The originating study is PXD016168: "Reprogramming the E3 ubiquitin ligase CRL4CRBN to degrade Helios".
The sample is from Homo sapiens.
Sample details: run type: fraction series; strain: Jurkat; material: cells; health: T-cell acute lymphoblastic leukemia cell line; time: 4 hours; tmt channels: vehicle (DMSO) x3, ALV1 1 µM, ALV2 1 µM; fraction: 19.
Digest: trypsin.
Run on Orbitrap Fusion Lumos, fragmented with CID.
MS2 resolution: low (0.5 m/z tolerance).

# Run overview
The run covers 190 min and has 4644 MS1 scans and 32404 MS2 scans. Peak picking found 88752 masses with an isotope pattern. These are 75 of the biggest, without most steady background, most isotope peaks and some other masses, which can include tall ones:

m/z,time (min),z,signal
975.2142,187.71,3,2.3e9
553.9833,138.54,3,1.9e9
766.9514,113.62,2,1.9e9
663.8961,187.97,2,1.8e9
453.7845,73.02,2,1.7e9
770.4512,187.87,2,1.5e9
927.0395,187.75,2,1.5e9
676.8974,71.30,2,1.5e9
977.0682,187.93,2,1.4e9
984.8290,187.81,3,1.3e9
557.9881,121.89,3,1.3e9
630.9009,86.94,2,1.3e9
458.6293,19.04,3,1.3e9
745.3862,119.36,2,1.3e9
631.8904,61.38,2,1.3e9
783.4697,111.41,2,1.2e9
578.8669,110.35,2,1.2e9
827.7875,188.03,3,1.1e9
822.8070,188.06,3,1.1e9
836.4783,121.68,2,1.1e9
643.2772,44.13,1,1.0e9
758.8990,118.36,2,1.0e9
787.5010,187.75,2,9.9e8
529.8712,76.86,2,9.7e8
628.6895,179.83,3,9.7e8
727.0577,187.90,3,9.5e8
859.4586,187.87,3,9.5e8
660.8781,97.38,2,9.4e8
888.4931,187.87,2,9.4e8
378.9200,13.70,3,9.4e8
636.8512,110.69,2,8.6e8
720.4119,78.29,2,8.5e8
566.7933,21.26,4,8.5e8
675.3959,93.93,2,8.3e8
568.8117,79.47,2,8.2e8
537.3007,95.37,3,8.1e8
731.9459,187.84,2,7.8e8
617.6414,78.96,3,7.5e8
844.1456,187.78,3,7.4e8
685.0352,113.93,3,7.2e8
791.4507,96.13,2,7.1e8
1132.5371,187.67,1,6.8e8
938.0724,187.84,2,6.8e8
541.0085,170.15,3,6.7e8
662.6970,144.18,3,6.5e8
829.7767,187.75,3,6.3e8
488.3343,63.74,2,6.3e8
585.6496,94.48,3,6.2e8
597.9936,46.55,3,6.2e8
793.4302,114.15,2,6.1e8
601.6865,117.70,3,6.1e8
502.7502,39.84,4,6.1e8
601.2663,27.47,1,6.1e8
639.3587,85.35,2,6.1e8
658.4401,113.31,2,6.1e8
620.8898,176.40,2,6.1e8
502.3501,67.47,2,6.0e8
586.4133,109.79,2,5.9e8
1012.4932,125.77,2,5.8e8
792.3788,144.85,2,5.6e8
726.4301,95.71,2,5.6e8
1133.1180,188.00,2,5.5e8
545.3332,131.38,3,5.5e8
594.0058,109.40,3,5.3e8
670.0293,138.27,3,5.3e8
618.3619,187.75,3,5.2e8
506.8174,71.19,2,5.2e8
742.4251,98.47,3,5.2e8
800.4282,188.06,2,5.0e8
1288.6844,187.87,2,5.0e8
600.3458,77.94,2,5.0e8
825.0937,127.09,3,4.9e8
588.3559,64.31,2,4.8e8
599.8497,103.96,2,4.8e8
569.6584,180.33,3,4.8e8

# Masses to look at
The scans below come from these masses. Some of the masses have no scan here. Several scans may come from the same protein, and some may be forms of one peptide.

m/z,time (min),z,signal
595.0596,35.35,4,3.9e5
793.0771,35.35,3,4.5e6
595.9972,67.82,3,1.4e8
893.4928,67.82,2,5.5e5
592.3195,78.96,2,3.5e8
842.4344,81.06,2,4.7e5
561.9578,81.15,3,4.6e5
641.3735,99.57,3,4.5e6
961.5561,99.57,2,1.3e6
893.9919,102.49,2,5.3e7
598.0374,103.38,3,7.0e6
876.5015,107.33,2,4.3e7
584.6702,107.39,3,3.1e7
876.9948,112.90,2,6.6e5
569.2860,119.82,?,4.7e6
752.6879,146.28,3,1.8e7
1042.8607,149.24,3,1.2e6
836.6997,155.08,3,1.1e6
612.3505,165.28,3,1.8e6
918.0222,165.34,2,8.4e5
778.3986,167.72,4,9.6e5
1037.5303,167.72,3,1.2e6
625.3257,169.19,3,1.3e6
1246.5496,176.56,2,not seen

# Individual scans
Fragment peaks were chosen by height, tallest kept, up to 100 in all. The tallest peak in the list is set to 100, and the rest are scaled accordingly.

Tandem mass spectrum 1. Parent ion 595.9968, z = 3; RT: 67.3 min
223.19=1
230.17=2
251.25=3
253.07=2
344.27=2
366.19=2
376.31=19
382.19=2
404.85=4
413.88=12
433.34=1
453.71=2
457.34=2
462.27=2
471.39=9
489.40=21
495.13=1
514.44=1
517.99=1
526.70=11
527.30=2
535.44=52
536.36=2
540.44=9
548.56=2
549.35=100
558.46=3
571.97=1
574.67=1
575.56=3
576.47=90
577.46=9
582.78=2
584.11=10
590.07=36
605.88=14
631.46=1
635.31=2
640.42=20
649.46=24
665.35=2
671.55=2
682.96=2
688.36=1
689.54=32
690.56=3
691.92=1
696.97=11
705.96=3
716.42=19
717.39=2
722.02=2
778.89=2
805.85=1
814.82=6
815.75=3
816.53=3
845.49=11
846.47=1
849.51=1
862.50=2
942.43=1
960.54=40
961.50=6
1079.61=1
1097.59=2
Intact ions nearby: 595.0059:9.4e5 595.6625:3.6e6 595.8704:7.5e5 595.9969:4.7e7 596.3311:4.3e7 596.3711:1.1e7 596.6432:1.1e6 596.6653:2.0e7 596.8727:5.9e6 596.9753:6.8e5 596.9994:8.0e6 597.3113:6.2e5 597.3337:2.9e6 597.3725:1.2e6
Labelled peaks: 376.31 = y1, 489.40 = y2, 576.47 = y3, 689.54 = y4, 413.88 = y5++, 457.34 = b2, 716.42 = b5, 845.49 = b6, 960.54 = b7, 1097.59 = b8, 549.35 = b8++, 605.88 = b9++, 649.46 = b10++, 705.96 = b11++, 558.46 = y3-H2O, 671.55 = y4-H2O, 462.27 = y6-H2O++, 540.44 = b8-H2O++, 640.42 = b10-H2O++, 696.97 = b11-H2O++, 471.39 = y6++ or y2-H2O, 590.07 = precursor-H2O+++, 577.46 = y3 M+1, 690.56 = y4 M+1, 717.39 = b5 M+1, 846.47 = b6 M+1, 961.50 = b7 M+1
Proposed sequence: [TMT6plex]-NIGSDEDHLSLK[TMT6plex] (99%)
From: T-cell surface glycoprotein CD3 epsilon chain (CD3E, P07766)

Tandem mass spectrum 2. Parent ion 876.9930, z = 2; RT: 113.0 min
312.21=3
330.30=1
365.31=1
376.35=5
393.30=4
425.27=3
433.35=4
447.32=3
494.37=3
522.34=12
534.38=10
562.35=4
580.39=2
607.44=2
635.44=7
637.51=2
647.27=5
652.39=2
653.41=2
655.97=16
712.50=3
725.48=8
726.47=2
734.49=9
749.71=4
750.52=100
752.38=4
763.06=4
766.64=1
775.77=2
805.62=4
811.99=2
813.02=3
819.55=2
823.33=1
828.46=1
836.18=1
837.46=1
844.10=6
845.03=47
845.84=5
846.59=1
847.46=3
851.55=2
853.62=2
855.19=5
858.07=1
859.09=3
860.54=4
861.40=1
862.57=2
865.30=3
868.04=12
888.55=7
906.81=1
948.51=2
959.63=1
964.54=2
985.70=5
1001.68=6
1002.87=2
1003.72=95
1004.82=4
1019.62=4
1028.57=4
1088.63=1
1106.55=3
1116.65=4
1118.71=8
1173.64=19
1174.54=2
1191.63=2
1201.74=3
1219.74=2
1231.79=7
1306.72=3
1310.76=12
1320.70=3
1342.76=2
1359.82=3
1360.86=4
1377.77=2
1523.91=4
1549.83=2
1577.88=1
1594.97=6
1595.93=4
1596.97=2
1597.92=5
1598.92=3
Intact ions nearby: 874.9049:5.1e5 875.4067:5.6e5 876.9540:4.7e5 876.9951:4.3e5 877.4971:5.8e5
Labelled peaks: 376.35 = y1, 447.32 = y2, 534.38 = y3, 734.49 = y5, 805.62 = y6, 1003.72 = y8, 1118.71 = y9, 1231.79 = y10, 1360.86 = y11, 393.30 = b1, 522.34 = b2, 635.44 = b3, 750.52 = b4, 847.46 = b5, 948.51 = b6, 1019.62 = b7, 1106.55 = b8, 1219.74 = b9, 1306.72 = b10, 1377.77 = b11, 888.55 = y7-H2O, 985.70 = y8-H2O, 1001.68 = b7-H2O, 1088.63 = b8-H2O, 1201.74 = b9-H2O, 1359.82 = b11-H2O, 365.31 = a1, 494.37 = a2, 607.44 = a3, 819.55 = a5, 868.04 = precursor-H2O++, 1002.87 = b7-H2O M+1, 1004.82 = y8 M+1
Proposed sequence: [TMT6plex]-YQ[Deamidated]LDPTASISAK[TMT6plex] (99%)
From: Non-selective voltage-gated ion channel VDAC2 (VDAC2, P45880)

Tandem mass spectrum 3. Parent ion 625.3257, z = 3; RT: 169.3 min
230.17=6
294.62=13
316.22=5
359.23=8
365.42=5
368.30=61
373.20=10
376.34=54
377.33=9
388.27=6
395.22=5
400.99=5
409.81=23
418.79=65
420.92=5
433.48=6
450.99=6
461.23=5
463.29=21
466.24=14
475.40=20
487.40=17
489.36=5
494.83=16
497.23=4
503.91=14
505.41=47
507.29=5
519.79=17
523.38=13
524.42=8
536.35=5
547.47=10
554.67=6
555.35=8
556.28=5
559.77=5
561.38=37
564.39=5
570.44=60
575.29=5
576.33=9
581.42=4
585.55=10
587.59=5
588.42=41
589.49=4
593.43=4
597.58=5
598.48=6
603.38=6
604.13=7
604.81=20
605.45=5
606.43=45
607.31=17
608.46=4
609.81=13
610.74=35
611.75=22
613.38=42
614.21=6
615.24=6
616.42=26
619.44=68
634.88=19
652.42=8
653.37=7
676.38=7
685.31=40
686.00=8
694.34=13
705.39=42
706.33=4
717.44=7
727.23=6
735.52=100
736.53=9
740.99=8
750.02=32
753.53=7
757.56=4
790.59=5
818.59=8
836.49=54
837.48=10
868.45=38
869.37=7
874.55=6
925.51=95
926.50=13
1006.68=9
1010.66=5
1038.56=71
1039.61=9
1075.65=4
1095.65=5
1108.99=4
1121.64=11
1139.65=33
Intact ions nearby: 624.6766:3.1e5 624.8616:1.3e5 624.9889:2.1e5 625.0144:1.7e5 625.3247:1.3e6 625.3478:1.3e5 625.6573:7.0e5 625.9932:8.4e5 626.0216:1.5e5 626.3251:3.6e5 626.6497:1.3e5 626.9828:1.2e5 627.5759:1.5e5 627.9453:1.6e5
Labelled peaks: 376.34 = y1, 505.41 = y2, 588.42 = y3, 735.52 = y4, 368.30 = y4++, 836.49 = y5, 418.79 = y5++, 475.40 = y6++, 1006.68 = y7, 503.91 = y7++, 585.55 = y8++, 576.33 = b2, 705.39 = b3, 868.45 = b4, 925.51 = b5, 463.29 = b5++, 1038.56 = b6, 519.79 = b6++, 1139.65 = b7, 570.44 = b7++, 685.31 = b9++, 750.02 = b10++, 487.40 = y2-H2O, 717.44 = y4-H2O, 409.81 = y5-H2O++, 494.83 = y7-H2O++, 561.38 = b7-H2O++, 634.88 = b8-H2O++, 740.99 = b10-H2O++, 388.27 = a1, 619.44 = precursor-H2O+++, 377.33 = y1 M+1, 589.49 = y3 M+1, 706.33 = b3 M+1, 736.53 = y4 M+1, 837.48 = y5 M+1, 869.37 = b4 M+1, 926.50 = b5 M+1, 1039.61 = b6 M+1
Proposed sequence: [TMT6plex]-WC[Carbamidomethyl]EYGLTFT[Dehydrated]EK[TMT6plex] (45%) or [TMT6plex]-WC[Carbamidomethyl]EYGLT[Dehydrated]FTEK[TMT6plex] (30%)
These differ only in where the modification sits.
From: Non-selective voltage-gated ion channel VDAC2 (VDAC2, P45880), if the peptide is right

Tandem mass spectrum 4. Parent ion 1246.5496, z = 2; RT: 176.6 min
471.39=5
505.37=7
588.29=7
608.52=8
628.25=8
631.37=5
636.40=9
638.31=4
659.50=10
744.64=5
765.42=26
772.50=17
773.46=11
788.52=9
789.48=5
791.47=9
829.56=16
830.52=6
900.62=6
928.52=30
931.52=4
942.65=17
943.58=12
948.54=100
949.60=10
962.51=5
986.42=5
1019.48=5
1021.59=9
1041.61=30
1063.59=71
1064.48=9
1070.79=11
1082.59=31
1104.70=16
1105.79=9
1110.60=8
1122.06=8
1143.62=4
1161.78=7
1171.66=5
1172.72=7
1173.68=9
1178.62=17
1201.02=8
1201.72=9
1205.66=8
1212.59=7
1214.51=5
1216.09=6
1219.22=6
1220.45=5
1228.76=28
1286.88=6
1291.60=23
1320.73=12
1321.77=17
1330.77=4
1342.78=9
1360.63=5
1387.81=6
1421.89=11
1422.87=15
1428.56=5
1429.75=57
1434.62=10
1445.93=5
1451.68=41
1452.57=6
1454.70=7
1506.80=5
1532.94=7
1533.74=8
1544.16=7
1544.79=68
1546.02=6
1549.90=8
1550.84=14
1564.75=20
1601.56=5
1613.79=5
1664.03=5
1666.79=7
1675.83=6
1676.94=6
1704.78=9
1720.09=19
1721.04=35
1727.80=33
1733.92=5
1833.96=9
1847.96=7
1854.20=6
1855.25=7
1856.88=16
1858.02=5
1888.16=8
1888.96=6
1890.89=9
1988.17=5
Labelled peaks: 471.39 = y4, 788.52 = y6, 948.54 = y7, 1063.59 = y8, 1178.62 = y9, 1291.60 = y10, 1451.68 = y11, 1564.75 = y12, 1727.80 = y13, 1856.88 = y14, 636.40 = b4, 765.42 = b5, 928.52 = b6, 1041.61 = b7, 1201.72 = b8, 1429.75 = b10, 1544.79 = b11, 1704.78 = b12, 1890.89 = b13, 931.52 = y7-NH3, 1434.62 = y11-NH3, 608.52 = a4, 900.62 = a6, 1173.68 = a8, 789.48 = y6 M+1, 949.60 = y7 M+1, 1064.48 = y8 M+1, 1452.57 = y11 M+1, 1858.02 = y14 M+1
Proposed sequence: [TMT6plex]-DAGYEYLC[Carbamidomethyl]IDDC[Carbamidomethyl]WMAPQR (99%)
From: Alpha-galactosidase A (GLA, P06280)

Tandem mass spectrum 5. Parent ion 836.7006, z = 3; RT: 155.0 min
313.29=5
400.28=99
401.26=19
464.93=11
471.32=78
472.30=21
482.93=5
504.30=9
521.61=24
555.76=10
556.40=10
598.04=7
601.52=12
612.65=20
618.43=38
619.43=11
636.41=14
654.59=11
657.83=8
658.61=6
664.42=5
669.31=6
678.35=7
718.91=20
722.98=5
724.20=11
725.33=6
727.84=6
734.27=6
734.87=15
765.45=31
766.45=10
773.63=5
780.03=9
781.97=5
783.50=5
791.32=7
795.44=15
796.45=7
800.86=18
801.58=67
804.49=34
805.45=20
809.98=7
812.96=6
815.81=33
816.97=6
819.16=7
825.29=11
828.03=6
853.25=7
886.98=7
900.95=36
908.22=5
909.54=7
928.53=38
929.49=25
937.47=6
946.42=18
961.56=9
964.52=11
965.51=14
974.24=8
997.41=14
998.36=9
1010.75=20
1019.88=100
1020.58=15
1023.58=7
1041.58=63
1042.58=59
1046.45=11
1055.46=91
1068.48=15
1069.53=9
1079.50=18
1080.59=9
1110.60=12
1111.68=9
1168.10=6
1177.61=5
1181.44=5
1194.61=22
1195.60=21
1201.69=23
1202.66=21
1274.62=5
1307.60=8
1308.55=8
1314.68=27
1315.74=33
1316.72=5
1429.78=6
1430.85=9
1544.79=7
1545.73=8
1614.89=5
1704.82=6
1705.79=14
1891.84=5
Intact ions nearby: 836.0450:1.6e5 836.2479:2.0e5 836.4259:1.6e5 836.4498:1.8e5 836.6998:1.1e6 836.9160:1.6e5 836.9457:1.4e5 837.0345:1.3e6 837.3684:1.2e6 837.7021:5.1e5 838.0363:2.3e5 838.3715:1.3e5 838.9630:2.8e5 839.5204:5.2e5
Relative to scan 4, this peptide measures about 16.00 Da heavier. The peaks in common include that scan's b5, b6, b7, b8, b10, b11, b12 and y4. Shifted by that mass: that scan's y6 to 804.49, y7 to 964.52, y8 to 1079.50, y9 to 1194.61, y10 to 1307.60.
Labelled peaks: 400.28 = y3, 471.32 = y4, 618.43 = y5, 804.49 = y6, 964.52 = y7, 482.93 = y7++, 1079.50 = y8, 1194.61 = y9, 598.04 = y9++, 1307.60 = y10, 654.59 = y10++, 734.27 = y11++, 636.41 = b4, 765.45 = b5, 928.53 = b6, 464.93 = b6++, 1041.58 = b7, 1201.69 = b8, 601.52 = b8++, 1314.68 = b9, 657.83 = b9++, 1429.78 = b10, 1544.79 = b11, 1704.82 = b12, 1019.88 = b14++, 1177.61 = y9-NH3, 781.97 = y12-H2O++, 1023.58 = b7-H2O, 1010.75 = b14-H2O++, 401.26 = y3 M+1, 472.30 = y4 M+1, 619.43 = y5 M+1, 766.45 = b5 M+1, 805.45 = y6 M+1, 929.49 = b6 M+1, 1080.59 = y8 M+1, 1195.60 = y9 M+1, 1202.66 = b8 M+1, 1308.55 = y10 M+1, 1545.73 = b11 M+1
Proposed sequence: [TMT6plex]-DAGYEYLC[Carbamidomethyl]IDDC[Carbamidomethyl]WM[Oxidation]APQR (99%)
From: Alpha-galactosidase A (GLA, P06280)

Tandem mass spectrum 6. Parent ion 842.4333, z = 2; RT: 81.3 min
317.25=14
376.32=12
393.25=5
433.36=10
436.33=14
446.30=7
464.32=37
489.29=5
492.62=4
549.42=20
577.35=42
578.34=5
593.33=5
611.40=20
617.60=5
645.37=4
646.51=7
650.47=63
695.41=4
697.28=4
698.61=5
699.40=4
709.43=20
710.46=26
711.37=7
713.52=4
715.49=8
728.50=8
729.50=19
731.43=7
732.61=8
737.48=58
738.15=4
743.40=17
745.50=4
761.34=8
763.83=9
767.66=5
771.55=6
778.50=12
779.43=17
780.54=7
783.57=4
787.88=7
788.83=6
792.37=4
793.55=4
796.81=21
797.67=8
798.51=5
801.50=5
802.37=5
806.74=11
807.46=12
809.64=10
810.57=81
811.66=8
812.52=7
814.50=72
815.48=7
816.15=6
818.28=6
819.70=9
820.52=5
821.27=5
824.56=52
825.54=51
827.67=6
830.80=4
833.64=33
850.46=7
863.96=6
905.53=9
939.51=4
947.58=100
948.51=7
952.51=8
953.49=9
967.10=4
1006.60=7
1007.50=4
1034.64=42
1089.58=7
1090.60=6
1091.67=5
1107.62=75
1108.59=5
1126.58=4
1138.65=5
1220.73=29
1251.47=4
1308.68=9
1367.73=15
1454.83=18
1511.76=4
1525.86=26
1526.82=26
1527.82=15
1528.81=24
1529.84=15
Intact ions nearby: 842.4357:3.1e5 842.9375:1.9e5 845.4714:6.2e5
Labelled peaks: 376.32 = y1, 433.36 = y2, 593.33 = y3, 650.47 = y4, 779.43 = y5, 850.46 = y6, 947.58 = y7, 1107.62 = y8, 1220.73 = y9, 1367.73 = y10, 317.25 = b1, 464.32 = b2, 577.35 = b3, 737.48 = b4, 905.53 = b6, 1034.64 = b7, 1091.67 = b8, 1308.68 = b10, 1089.58 = y8-H2O, 446.30 = b2-H2O, 436.33 = a2, 549.42 = a3, 709.43 = a4, 1006.60 = a7, 833.64 = precursor-H2O++, 578.34 = b3 M+1, 780.54 = y5 M+1, 948.51 = y7 M+1, 1108.59 = y8 M+1
Proposed sequence: [TMT6plex]-SFIC[Carbamidomethyl]PAEGC[Carbamidomethyl]GK[TMT6plex] (99%)
From: Zinc finger protein 410 (ZNF410, Q86VK4)

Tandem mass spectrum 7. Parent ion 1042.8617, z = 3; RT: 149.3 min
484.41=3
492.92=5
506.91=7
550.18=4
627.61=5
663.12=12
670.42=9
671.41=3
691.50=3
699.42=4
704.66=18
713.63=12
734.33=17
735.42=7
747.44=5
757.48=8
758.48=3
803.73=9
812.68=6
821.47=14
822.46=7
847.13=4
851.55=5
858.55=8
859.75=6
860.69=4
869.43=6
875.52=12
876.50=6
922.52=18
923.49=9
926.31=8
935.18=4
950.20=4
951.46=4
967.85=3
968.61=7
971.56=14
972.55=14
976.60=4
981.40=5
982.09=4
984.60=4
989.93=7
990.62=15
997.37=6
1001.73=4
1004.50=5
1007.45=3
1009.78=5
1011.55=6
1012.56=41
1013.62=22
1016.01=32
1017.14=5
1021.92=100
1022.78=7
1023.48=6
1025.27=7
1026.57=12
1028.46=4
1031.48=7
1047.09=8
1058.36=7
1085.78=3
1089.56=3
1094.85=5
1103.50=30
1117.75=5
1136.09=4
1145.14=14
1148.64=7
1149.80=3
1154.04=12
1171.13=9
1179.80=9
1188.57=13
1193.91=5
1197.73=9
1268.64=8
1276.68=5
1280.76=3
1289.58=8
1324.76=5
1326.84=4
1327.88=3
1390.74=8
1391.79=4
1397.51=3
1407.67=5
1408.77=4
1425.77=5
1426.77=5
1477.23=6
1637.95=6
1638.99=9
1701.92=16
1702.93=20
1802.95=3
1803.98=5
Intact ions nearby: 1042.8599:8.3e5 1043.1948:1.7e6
Labelled peaks: 734.33 = y6, 821.47 = y7, 922.52 = y8, 1148.64 = y10, 1276.68 = y11, 1390.74 = y12, 1701.92 = y15, 851.55 = y15++, 1802.95 = y16, 1009.78 = y19++, 747.44 = b5, 875.52 = b6, 1012.56 = b7, 1324.76 = b11, 663.12 = b11++, 1425.77 = b12, 713.63 = b12++, 1103.50 = b19++, 1154.04 = b20++, 1289.58 = b23++, 858.55 = b6-NH3, 984.60 = a7, 735.42 = y6 M+1, 822.46 = y7 M+1, 876.50 = b6 M+1, 923.49 = y8 M+1, 1013.62 = b7 M+1, 1149.80 = y10 M+1, 1391.79 = y12 M+1, 1426.77 = b12 M+1, 1702.93 = y15 M+1
Proposed sequence: [TMT6plex]-FAGQNQHPSGATPTLNQLLTSPSPMM[Oxidation]R (50%) or [TMT6plex]-FAGQNQHPSGATPTLNQLLTSPSPM[Oxidation]MR (45%)
These differ only in where the modification sits.
From: AT-rich interactive domain-containing protein 1B (ARID1B, Q8NFD5)

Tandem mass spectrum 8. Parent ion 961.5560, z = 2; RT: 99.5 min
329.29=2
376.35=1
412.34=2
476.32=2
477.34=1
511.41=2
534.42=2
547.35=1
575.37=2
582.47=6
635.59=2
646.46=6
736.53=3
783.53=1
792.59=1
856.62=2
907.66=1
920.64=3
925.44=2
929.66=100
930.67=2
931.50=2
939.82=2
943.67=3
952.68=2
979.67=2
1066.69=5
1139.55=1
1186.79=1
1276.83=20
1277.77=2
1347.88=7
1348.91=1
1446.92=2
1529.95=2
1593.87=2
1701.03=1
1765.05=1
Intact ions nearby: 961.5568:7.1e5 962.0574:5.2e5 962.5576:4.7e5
Labelled peaks: 376.35 = y1, 534.42 = y3, 736.53 = y5, 979.67 = y8, 1066.69 = y9, 1276.83 = y11, 1347.88 = y12, 1593.87 = y14, 329.29 = b1, 476.32 = b2, 575.37 = b3, 646.46 = b4, 856.62 = b6, 943.67 = b7, 1186.79 = b10, 1529.95 = b14-NH3, 1277.77 = y11 M+1, 1348.91 = y12 M+1
Proposed sequence: [TMT6plex]-VM[Oxidation]VAPISGSVTTGTK[TMT6plex] (99%)
From: Nucleosome-remodeling factor subunit BPTF (BPTF, Q12830)

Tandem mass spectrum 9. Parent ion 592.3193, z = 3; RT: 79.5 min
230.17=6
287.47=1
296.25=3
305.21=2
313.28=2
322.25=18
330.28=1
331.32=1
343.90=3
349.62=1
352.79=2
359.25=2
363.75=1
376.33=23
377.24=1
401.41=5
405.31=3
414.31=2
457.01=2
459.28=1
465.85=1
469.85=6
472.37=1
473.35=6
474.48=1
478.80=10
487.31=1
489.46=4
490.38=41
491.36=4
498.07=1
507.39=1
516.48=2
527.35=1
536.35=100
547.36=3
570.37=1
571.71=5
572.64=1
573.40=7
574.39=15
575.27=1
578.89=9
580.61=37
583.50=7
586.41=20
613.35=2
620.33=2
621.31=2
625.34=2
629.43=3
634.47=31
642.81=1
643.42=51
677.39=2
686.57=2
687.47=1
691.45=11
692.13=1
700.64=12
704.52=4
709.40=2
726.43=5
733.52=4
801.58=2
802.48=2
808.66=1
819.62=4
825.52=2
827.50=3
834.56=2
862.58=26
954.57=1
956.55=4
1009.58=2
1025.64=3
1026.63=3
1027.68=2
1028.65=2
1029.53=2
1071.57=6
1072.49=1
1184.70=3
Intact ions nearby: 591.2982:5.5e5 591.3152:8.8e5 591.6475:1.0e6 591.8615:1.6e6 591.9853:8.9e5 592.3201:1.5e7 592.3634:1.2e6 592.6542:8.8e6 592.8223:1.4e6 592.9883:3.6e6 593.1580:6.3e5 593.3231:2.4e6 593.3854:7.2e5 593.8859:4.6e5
Labelled peaks: 376.33 = y1, 490.38 = y2, 296.25 = y3++, 704.52 = y4, 819.62 = y5, 613.35 = b3, 726.43 = b4, 827.50 = b5, 414.31 = b5++, 956.55 = b6, 478.80 = b6++, 1071.57 = b7, 536.35 = b7++, 1184.70 = b8, 643.42 = b9++, 700.64 = b10++, 473.35 = y2-NH3, 574.39 = y3-NH3, 686.57 = y4-H2O, 401.41 = y5-H2O++, 405.31 = b5-H2O++, 469.85 = b6-H2O++, 634.47 = b9-H2O++, 691.45 = b10-H2O++, 586.41 = precursor-H2O+++, 377.24 = y1 M+1, 474.48 = y2-NH3 M+1, 491.36 = y2 M+1, 575.27 = y3-NH3 M+1, 687.47 = y4-H2O M+1, 1072.49 = b7 M+1
Proposed sequence: [TMT6plex]-HMDITEDLTNK[TMT6plex] (99%)
From: Nucleosome-remodeling factor subunit BPTF (BPTF, Q12830)

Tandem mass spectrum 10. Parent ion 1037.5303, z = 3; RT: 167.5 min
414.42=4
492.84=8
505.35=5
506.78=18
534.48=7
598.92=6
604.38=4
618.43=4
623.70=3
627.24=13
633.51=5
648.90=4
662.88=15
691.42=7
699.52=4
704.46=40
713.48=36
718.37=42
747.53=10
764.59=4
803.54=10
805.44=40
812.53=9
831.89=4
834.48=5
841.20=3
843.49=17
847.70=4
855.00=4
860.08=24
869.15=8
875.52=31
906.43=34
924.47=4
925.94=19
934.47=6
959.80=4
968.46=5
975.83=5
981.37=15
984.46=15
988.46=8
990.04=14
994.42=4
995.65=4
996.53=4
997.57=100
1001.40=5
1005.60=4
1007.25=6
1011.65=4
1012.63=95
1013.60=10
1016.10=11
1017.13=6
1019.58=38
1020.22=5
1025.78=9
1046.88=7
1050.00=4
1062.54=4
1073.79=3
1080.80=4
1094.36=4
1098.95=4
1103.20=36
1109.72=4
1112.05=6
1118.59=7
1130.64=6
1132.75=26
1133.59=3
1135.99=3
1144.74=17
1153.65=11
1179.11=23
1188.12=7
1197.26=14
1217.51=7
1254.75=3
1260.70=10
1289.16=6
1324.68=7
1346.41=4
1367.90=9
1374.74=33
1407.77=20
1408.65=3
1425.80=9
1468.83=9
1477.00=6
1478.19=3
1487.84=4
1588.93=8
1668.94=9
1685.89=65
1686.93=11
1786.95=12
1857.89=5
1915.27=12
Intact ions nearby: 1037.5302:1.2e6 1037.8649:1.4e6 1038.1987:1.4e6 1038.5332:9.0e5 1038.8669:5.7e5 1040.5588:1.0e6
Labelled peaks: 718.37 = y6, 805.44 = y7, 906.43 = y8, 1019.58 = y9, 1132.75 = y10, 1260.70 = y11, 1374.74 = y12, 1487.84 = y13, 1588.93 = y14, 1685.89 = y15, 843.49 = y15++, 1786.95 = y16, 1857.89 = y17, 1050.00 = y20++, 1118.59 = y21++, 1367.90 = y26++, 505.35 = b3, 633.51 = b4, 747.53 = b5, 875.52 = b6, 1012.63 = b7, 506.78 = b7++, 598.92 = b9++, 627.24 = b10++, 1324.68 = b11, 662.88 = b11++, 1425.80 = b12, 713.48 = b12++, 812.53 = b14++, 869.15 = b15++, 925.94 = b16++, 990.04 = b17++, 1103.20 = b19++, 1153.65 = b20++, 1197.26 = b21++, 1289.16 = b23++, 1468.83 = b26++, 604.38 = y5-NH3, 1668.94 = y15-NH3, 834.48 = y15-H2O++, 1407.77 = b12-H2O, 803.54 = b14-H2O++, 860.08 = b15-H2O++, 1144.74 = b20-H2O++, 1013.60 = b7 M+1, 1133.59 = y10 M+1, 1686.93 = y15 M+1
Proposed sequence: [TMT6plex]-FAGQNQHPSGATPTLNQLLTSPSPMMR (99%)
From: AT-rich interactive domain-containing protein 1B (ARID1B, Q8NFD5)

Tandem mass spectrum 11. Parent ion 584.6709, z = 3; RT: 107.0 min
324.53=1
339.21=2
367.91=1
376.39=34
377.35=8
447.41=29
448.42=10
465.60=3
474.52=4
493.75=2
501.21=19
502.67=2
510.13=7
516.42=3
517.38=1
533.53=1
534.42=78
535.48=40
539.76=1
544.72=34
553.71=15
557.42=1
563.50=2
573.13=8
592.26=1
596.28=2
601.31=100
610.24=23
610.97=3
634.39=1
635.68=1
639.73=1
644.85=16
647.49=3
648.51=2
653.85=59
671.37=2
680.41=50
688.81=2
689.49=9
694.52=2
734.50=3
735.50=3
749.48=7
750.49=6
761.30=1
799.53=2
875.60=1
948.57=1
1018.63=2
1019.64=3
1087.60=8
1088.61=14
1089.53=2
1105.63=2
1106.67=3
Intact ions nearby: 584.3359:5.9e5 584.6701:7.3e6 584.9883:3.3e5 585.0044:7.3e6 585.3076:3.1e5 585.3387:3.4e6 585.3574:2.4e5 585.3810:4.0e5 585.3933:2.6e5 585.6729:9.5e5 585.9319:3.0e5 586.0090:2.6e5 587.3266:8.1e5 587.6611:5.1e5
Against scan 2, this peptide measures about 0.98 Da lighter. Recurring here: scan 2's y1, y2, y3 and y5.
Labelled peaks: 376.39 = y1, 447.41 = y2, 534.42 = y3, 647.49 = y4, 734.50 = y5, 680.41 = y11++, 749.48 = b4, 474.52 = b6++, 1018.63 = b7, 510.13 = b7++, 1105.63 = b8, 553.71 = b8++, 610.24 = b9++, 516.42 = y3-H2O, 1087.60 = b8-H2O, 1088.61 = b8-NH3, 501.21 = b7-H2O++ or b7-NH3++, 377.35 = y1 M+1, 448.42 = y2 M+1, 517.38 = y3-H2O M+1, 1089.53 = b8-NH3 M+1
Proposed sequence: [TMT6plex]-YQLDPTASISAK[TMT6plex] (99%)
From: Non-selective voltage-gated ion channel VDAC2 (VDAC2, P45880)

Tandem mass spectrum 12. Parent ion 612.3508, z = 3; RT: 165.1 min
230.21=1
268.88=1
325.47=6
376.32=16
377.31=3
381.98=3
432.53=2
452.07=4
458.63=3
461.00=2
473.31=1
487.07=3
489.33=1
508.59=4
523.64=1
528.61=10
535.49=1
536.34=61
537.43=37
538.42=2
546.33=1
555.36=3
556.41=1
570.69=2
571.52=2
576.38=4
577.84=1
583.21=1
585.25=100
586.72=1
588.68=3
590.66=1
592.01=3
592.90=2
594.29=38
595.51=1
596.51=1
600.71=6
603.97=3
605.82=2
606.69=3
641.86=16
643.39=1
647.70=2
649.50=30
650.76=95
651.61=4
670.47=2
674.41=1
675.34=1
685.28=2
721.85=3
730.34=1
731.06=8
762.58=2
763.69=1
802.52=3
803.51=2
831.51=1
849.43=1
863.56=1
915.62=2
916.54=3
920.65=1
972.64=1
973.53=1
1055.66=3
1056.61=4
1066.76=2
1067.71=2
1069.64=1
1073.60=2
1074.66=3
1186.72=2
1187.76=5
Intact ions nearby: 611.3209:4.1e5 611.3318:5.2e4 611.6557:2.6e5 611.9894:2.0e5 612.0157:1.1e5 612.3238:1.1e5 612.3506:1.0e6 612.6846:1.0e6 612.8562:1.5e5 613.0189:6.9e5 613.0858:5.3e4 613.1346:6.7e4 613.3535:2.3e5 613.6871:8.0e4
Labelled peaks: 376.32 = y1, 536.34 = y2, 649.50 = y3, 325.47 = y3++, 381.98 = y4++, 432.53 = y5++, 802.52 = b6, 915.62 = b7, 487.07 = b8++, 1186.72 = b10, 594.29 = b10++, 650.76 = b11++, 1055.66 = b9-H2O, 528.61 = b9-H2O++, 585.25 = b10-H2O++, 641.86 = b11-H2O++ or b11-NH3++, 377.31 = y1 M+1, 803.51 = b6 M+1
Proposed sequence: [TMT6plex]-LASADDIGTLIC[Carbamidomethyl]K[TMT6plex] (99%)
From: Nucleosome-remodeling factor subunit BPTF (BPTF, Q12830)

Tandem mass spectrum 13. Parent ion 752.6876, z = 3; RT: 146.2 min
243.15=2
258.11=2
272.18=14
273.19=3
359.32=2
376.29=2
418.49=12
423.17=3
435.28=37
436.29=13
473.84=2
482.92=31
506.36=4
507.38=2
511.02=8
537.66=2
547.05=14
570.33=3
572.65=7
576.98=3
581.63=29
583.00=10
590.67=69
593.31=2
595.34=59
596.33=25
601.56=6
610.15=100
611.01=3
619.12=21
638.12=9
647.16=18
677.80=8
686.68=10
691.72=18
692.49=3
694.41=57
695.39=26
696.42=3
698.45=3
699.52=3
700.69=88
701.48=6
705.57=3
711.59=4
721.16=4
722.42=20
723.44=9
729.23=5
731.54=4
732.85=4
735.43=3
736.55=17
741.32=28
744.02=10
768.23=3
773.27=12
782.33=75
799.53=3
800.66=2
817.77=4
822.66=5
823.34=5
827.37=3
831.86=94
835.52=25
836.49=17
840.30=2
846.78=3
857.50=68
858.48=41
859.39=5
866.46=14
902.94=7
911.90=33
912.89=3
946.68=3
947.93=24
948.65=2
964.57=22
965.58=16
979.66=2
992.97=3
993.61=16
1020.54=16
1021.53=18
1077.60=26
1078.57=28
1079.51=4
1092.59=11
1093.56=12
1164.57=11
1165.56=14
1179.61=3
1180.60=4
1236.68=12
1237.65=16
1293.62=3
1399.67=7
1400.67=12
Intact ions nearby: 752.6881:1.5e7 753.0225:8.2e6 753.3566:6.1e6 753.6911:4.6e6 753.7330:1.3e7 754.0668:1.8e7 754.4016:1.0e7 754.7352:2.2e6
Labelled peaks: 272.18 = y2, 435.28 = y3, 595.34 = y4, 694.41 = y5, 857.50 = y6, 1020.54 = y7, 1077.60 = y8, 1164.57 = y9, 583.00 = y9++, 647.16 = y10++, 711.59 = y11++, 359.32 = b1, 506.36 = b2, 593.31 = b3, 722.42 = b4, 835.52 = b5, 964.57 = b6, 482.92 = b6++, 1092.59 = b7, 547.05 = b7++, 1179.61 = b8, 590.67 = b8++, 1236.68 = b9, 619.12 = b9++, 1399.67 = b10, 700.69 = b10++, 782.33 = b11++, 831.86 = b12++, 911.90 = b13++, 992.97 = b14++, 581.63 = b8-H2O++, 610.15 = b9-H2O++, 436.29 = y3 M+1, 596.33 = y4 M+1, 695.39 = y5 M+1, 723.44 = b4 M+1, 858.48 = y6 M+1, 965.58 = b6 M+1
Proposed sequence: [TMT6plex]-EFSELEQSGYYVC[Carbamidomethyl]YPR (99%)
From: T-cell surface glycoprotein CD3 epsilon chain (CD3E, P07766)

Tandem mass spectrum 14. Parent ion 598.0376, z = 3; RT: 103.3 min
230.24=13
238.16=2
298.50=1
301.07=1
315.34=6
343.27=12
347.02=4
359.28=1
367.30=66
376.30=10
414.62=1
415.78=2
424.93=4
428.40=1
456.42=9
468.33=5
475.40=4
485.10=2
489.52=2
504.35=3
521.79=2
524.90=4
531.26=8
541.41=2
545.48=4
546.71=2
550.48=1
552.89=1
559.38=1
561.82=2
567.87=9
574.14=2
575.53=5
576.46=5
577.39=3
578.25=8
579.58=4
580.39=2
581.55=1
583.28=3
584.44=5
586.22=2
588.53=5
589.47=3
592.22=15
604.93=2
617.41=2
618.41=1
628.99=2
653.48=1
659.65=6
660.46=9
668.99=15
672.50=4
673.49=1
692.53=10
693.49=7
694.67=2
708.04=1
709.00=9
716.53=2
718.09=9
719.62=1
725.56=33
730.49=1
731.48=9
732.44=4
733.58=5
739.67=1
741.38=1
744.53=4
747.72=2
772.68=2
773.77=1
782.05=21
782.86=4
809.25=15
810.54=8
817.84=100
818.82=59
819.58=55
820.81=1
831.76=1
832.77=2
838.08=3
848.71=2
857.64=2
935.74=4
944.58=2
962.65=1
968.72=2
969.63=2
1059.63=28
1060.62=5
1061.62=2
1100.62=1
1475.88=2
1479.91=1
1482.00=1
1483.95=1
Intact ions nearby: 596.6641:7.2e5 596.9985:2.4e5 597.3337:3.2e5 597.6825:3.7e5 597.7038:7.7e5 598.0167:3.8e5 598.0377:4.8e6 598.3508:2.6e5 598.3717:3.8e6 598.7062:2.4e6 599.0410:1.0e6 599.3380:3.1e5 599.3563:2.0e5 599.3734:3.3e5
Labelled peaks: 376.30 = y1, 733.58 = y2, 367.30 = y2++, 424.93 = y3++, 935.74 = y4, 468.33 = y4++, 524.90 = y5++, 604.93 = y6++, 668.99 = y7++, 725.56 = y8++, 343.27 = b1, 456.42 = b2, 584.44 = b3, 744.53 = b4, 857.64 = b5, 1059.63 = b7, 709.00 = b8++, 315.34 = a1, 592.22 = precursor-H2O+++, 1060.62 = b7 M+1
Proposed sequence: [TMT6plex]-LIQC[Carbamidomethyl]LSDK[TMT6plex]K[TMT6plex] (99%)
From: Transportin-1 (TNPO1, Q92973) (or a close relative)

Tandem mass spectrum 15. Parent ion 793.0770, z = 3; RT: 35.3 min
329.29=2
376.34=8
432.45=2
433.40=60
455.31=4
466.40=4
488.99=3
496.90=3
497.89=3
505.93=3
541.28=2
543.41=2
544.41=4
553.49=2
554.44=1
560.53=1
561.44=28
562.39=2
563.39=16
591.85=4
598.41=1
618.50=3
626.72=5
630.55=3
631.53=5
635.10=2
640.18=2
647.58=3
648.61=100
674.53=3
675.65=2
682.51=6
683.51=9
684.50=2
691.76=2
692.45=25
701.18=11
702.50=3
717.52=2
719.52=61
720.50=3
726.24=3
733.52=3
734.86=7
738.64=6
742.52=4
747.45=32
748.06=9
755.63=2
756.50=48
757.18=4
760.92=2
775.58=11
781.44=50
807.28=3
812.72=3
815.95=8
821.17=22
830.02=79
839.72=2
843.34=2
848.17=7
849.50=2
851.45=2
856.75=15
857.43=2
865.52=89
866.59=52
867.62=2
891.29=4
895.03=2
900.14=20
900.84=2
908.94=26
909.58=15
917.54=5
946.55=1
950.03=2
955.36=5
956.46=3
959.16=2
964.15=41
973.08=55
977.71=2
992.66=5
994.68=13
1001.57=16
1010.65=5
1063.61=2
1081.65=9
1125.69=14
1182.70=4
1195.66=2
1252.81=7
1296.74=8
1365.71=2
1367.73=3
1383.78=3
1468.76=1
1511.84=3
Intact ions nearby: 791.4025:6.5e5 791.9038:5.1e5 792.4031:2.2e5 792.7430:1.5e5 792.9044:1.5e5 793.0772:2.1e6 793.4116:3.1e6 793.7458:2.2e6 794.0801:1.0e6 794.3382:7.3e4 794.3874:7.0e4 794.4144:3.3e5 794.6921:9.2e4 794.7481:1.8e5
Labelled peaks: 376.34 = y1, 433.40 = y2, 561.44 = y3, 648.61 = y4, 719.52 = y5, 866.59 = y6, 994.68 = y7, 1081.65 = y8, 1195.66 = y9, 1252.81 = y10, 1367.73 = y11, 1468.76 = y12, 734.86 = y12++, 329.29 = b1, 466.40 = b2, 682.51 = b4, 781.44 = b5, 909.58 = b6, 455.31 = b6++, 1010.65 = b7, 505.93 = b7++, 1125.69 = b8, 563.39 = b8++, 1182.70 = b9, 591.85 = b9++, 1296.74 = b10, 1383.78 = b11, 692.45 = b11++, 1511.84 = b12, 756.50 = b12++, 830.02 = b13++, 865.52 = b14++, 908.94 = b15++, 973.08 = b16++, 1001.57 = b17++, 544.41 = y3-NH3, 630.55 = y4-H2O, 702.50 = y5-NH3, 1365.71 = b11-H2O, 683.51 = b11-H2O++, 747.45 = b12-H2O++, 821.17 = b13-H2O++, 856.75 = b14-H2O++, 900.14 = b15-H2O++, 964.15 = b16-H2O++, 562.39 = y3 M+1, 720.50 = y5 M+1, 867.62 = y6 M+1
Proposed sequence: [TMT6plex]-VHSEVQTDGNSQFASQGK[TMT6plex] (99%)
From: Coiled-coil domain-containing protein 14 (CCDC14, Q49A88)

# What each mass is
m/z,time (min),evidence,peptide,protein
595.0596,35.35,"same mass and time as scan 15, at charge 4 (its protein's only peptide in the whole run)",[TMT6plex]-VHSEVQTDGNSQFASQGK[TMT6plex],CCDC14 (rests on one peptide)
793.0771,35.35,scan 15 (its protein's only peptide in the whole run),[TMT6plex]-VHSEVQTDGNSQFASQGK[TMT6plex],CCDC14 (rests on one peptide)
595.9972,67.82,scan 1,[TMT6plex]-NIGSDEDHLSLK[TMT6plex],CD3E
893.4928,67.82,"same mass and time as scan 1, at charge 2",[TMT6plex]-NIGSDEDHLSLK[TMT6plex],CD3E
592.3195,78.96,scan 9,[TMT6plex]-HMDITEDLTNK[TMT6plex],BPTF
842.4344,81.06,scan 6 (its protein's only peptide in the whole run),[TMT6plex]-SFIC[Carbamidomethyl]PAEGC[Carbamidomethyl]GK[TMT6plex],ZNF410 (rests on one peptide)
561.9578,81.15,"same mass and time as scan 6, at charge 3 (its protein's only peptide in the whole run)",[TMT6plex]-SFIC[Carbamidomethyl]PAEGC[Carbamidomethyl]GK[TMT6plex],ZNF410 (rests on one peptide)
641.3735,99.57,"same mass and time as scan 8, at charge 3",[TMT6plex]-VM[Oxidation]VAPISGSVTTGTK[TMT6plex],BPTF
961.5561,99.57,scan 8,[TMT6plex]-VM[Oxidation]VAPISGSVTTGTK[TMT6plex],BPTF
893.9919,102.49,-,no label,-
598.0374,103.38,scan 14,[TMT6plex]-LIQC[Carbamidomethyl]LSDK[TMT6plex]K[TMT6plex],TNPO1 (or a close relative)
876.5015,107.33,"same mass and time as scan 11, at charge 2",[TMT6plex]-YQLDPTASISAK[TMT6plex],VDAC2
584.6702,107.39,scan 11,[TMT6plex]-YQLDPTASISAK[TMT6plex],VDAC2
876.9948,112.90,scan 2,[TMT6plex]-YQ[Deamidated]LDPTASISAK[TMT6plex],VDAC2
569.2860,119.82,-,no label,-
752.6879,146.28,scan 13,[TMT6plex]-EFSELEQSGYYVC[Carbamidomethyl]YPR,CD3E
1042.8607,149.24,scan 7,[TMT6plex]-FAGQNQHPSGATPTLNQLLTSPSPMM[Oxidation]R (site uncertain),ARID1B
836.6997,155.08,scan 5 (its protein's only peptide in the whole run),[TMT6plex]-DAGYEYLC[Carbamidomethyl]IDDC[Carbamidomethyl]WM[Oxidation]APQR,GLA (rests on one peptide)
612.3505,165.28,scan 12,[TMT6plex]-LASADDIGTLIC[Carbamidomethyl]K[TMT6plex],BPTF
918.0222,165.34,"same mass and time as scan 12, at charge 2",[TMT6plex]-LASADDIGTLIC[Carbamidomethyl]K[TMT6plex],BPTF
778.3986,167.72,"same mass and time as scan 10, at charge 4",[TMT6plex]-FAGQNQHPSGATPTLNQLLTSPSPMMR,ARID1B
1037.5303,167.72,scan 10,[TMT6plex]-FAGQNQHPSGATPTLNQLLTSPSPMMR,ARID1B
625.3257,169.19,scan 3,[TMT6plex]-WC[Carbamidomethyl]EYGLTFT[Dehydrated]EK[TMT6plex] (only a guess),"VDAC2, if the peptide is right"
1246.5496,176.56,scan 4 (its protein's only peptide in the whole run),[TMT6plex]-DAGYEYLC[Carbamidomethyl]IDDC[Carbamidomethyl]WMAPQR,GLA (rests on one peptide)

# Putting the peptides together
- Scans 1 and 13: 2 peptides of T-cell surface glycoprotein CD3 epsilon chain (CD3E, P07766). These scans cover residues 74-101 of its 207 residues.
- Scans 8, 9 and 12: 3 peptides of Nucleosome-remodeling factor subunit BPTF (BPTF, Q12830). These scans cover residues 530-540, 1346-1358 and 2075-2089 of its 3046 residues.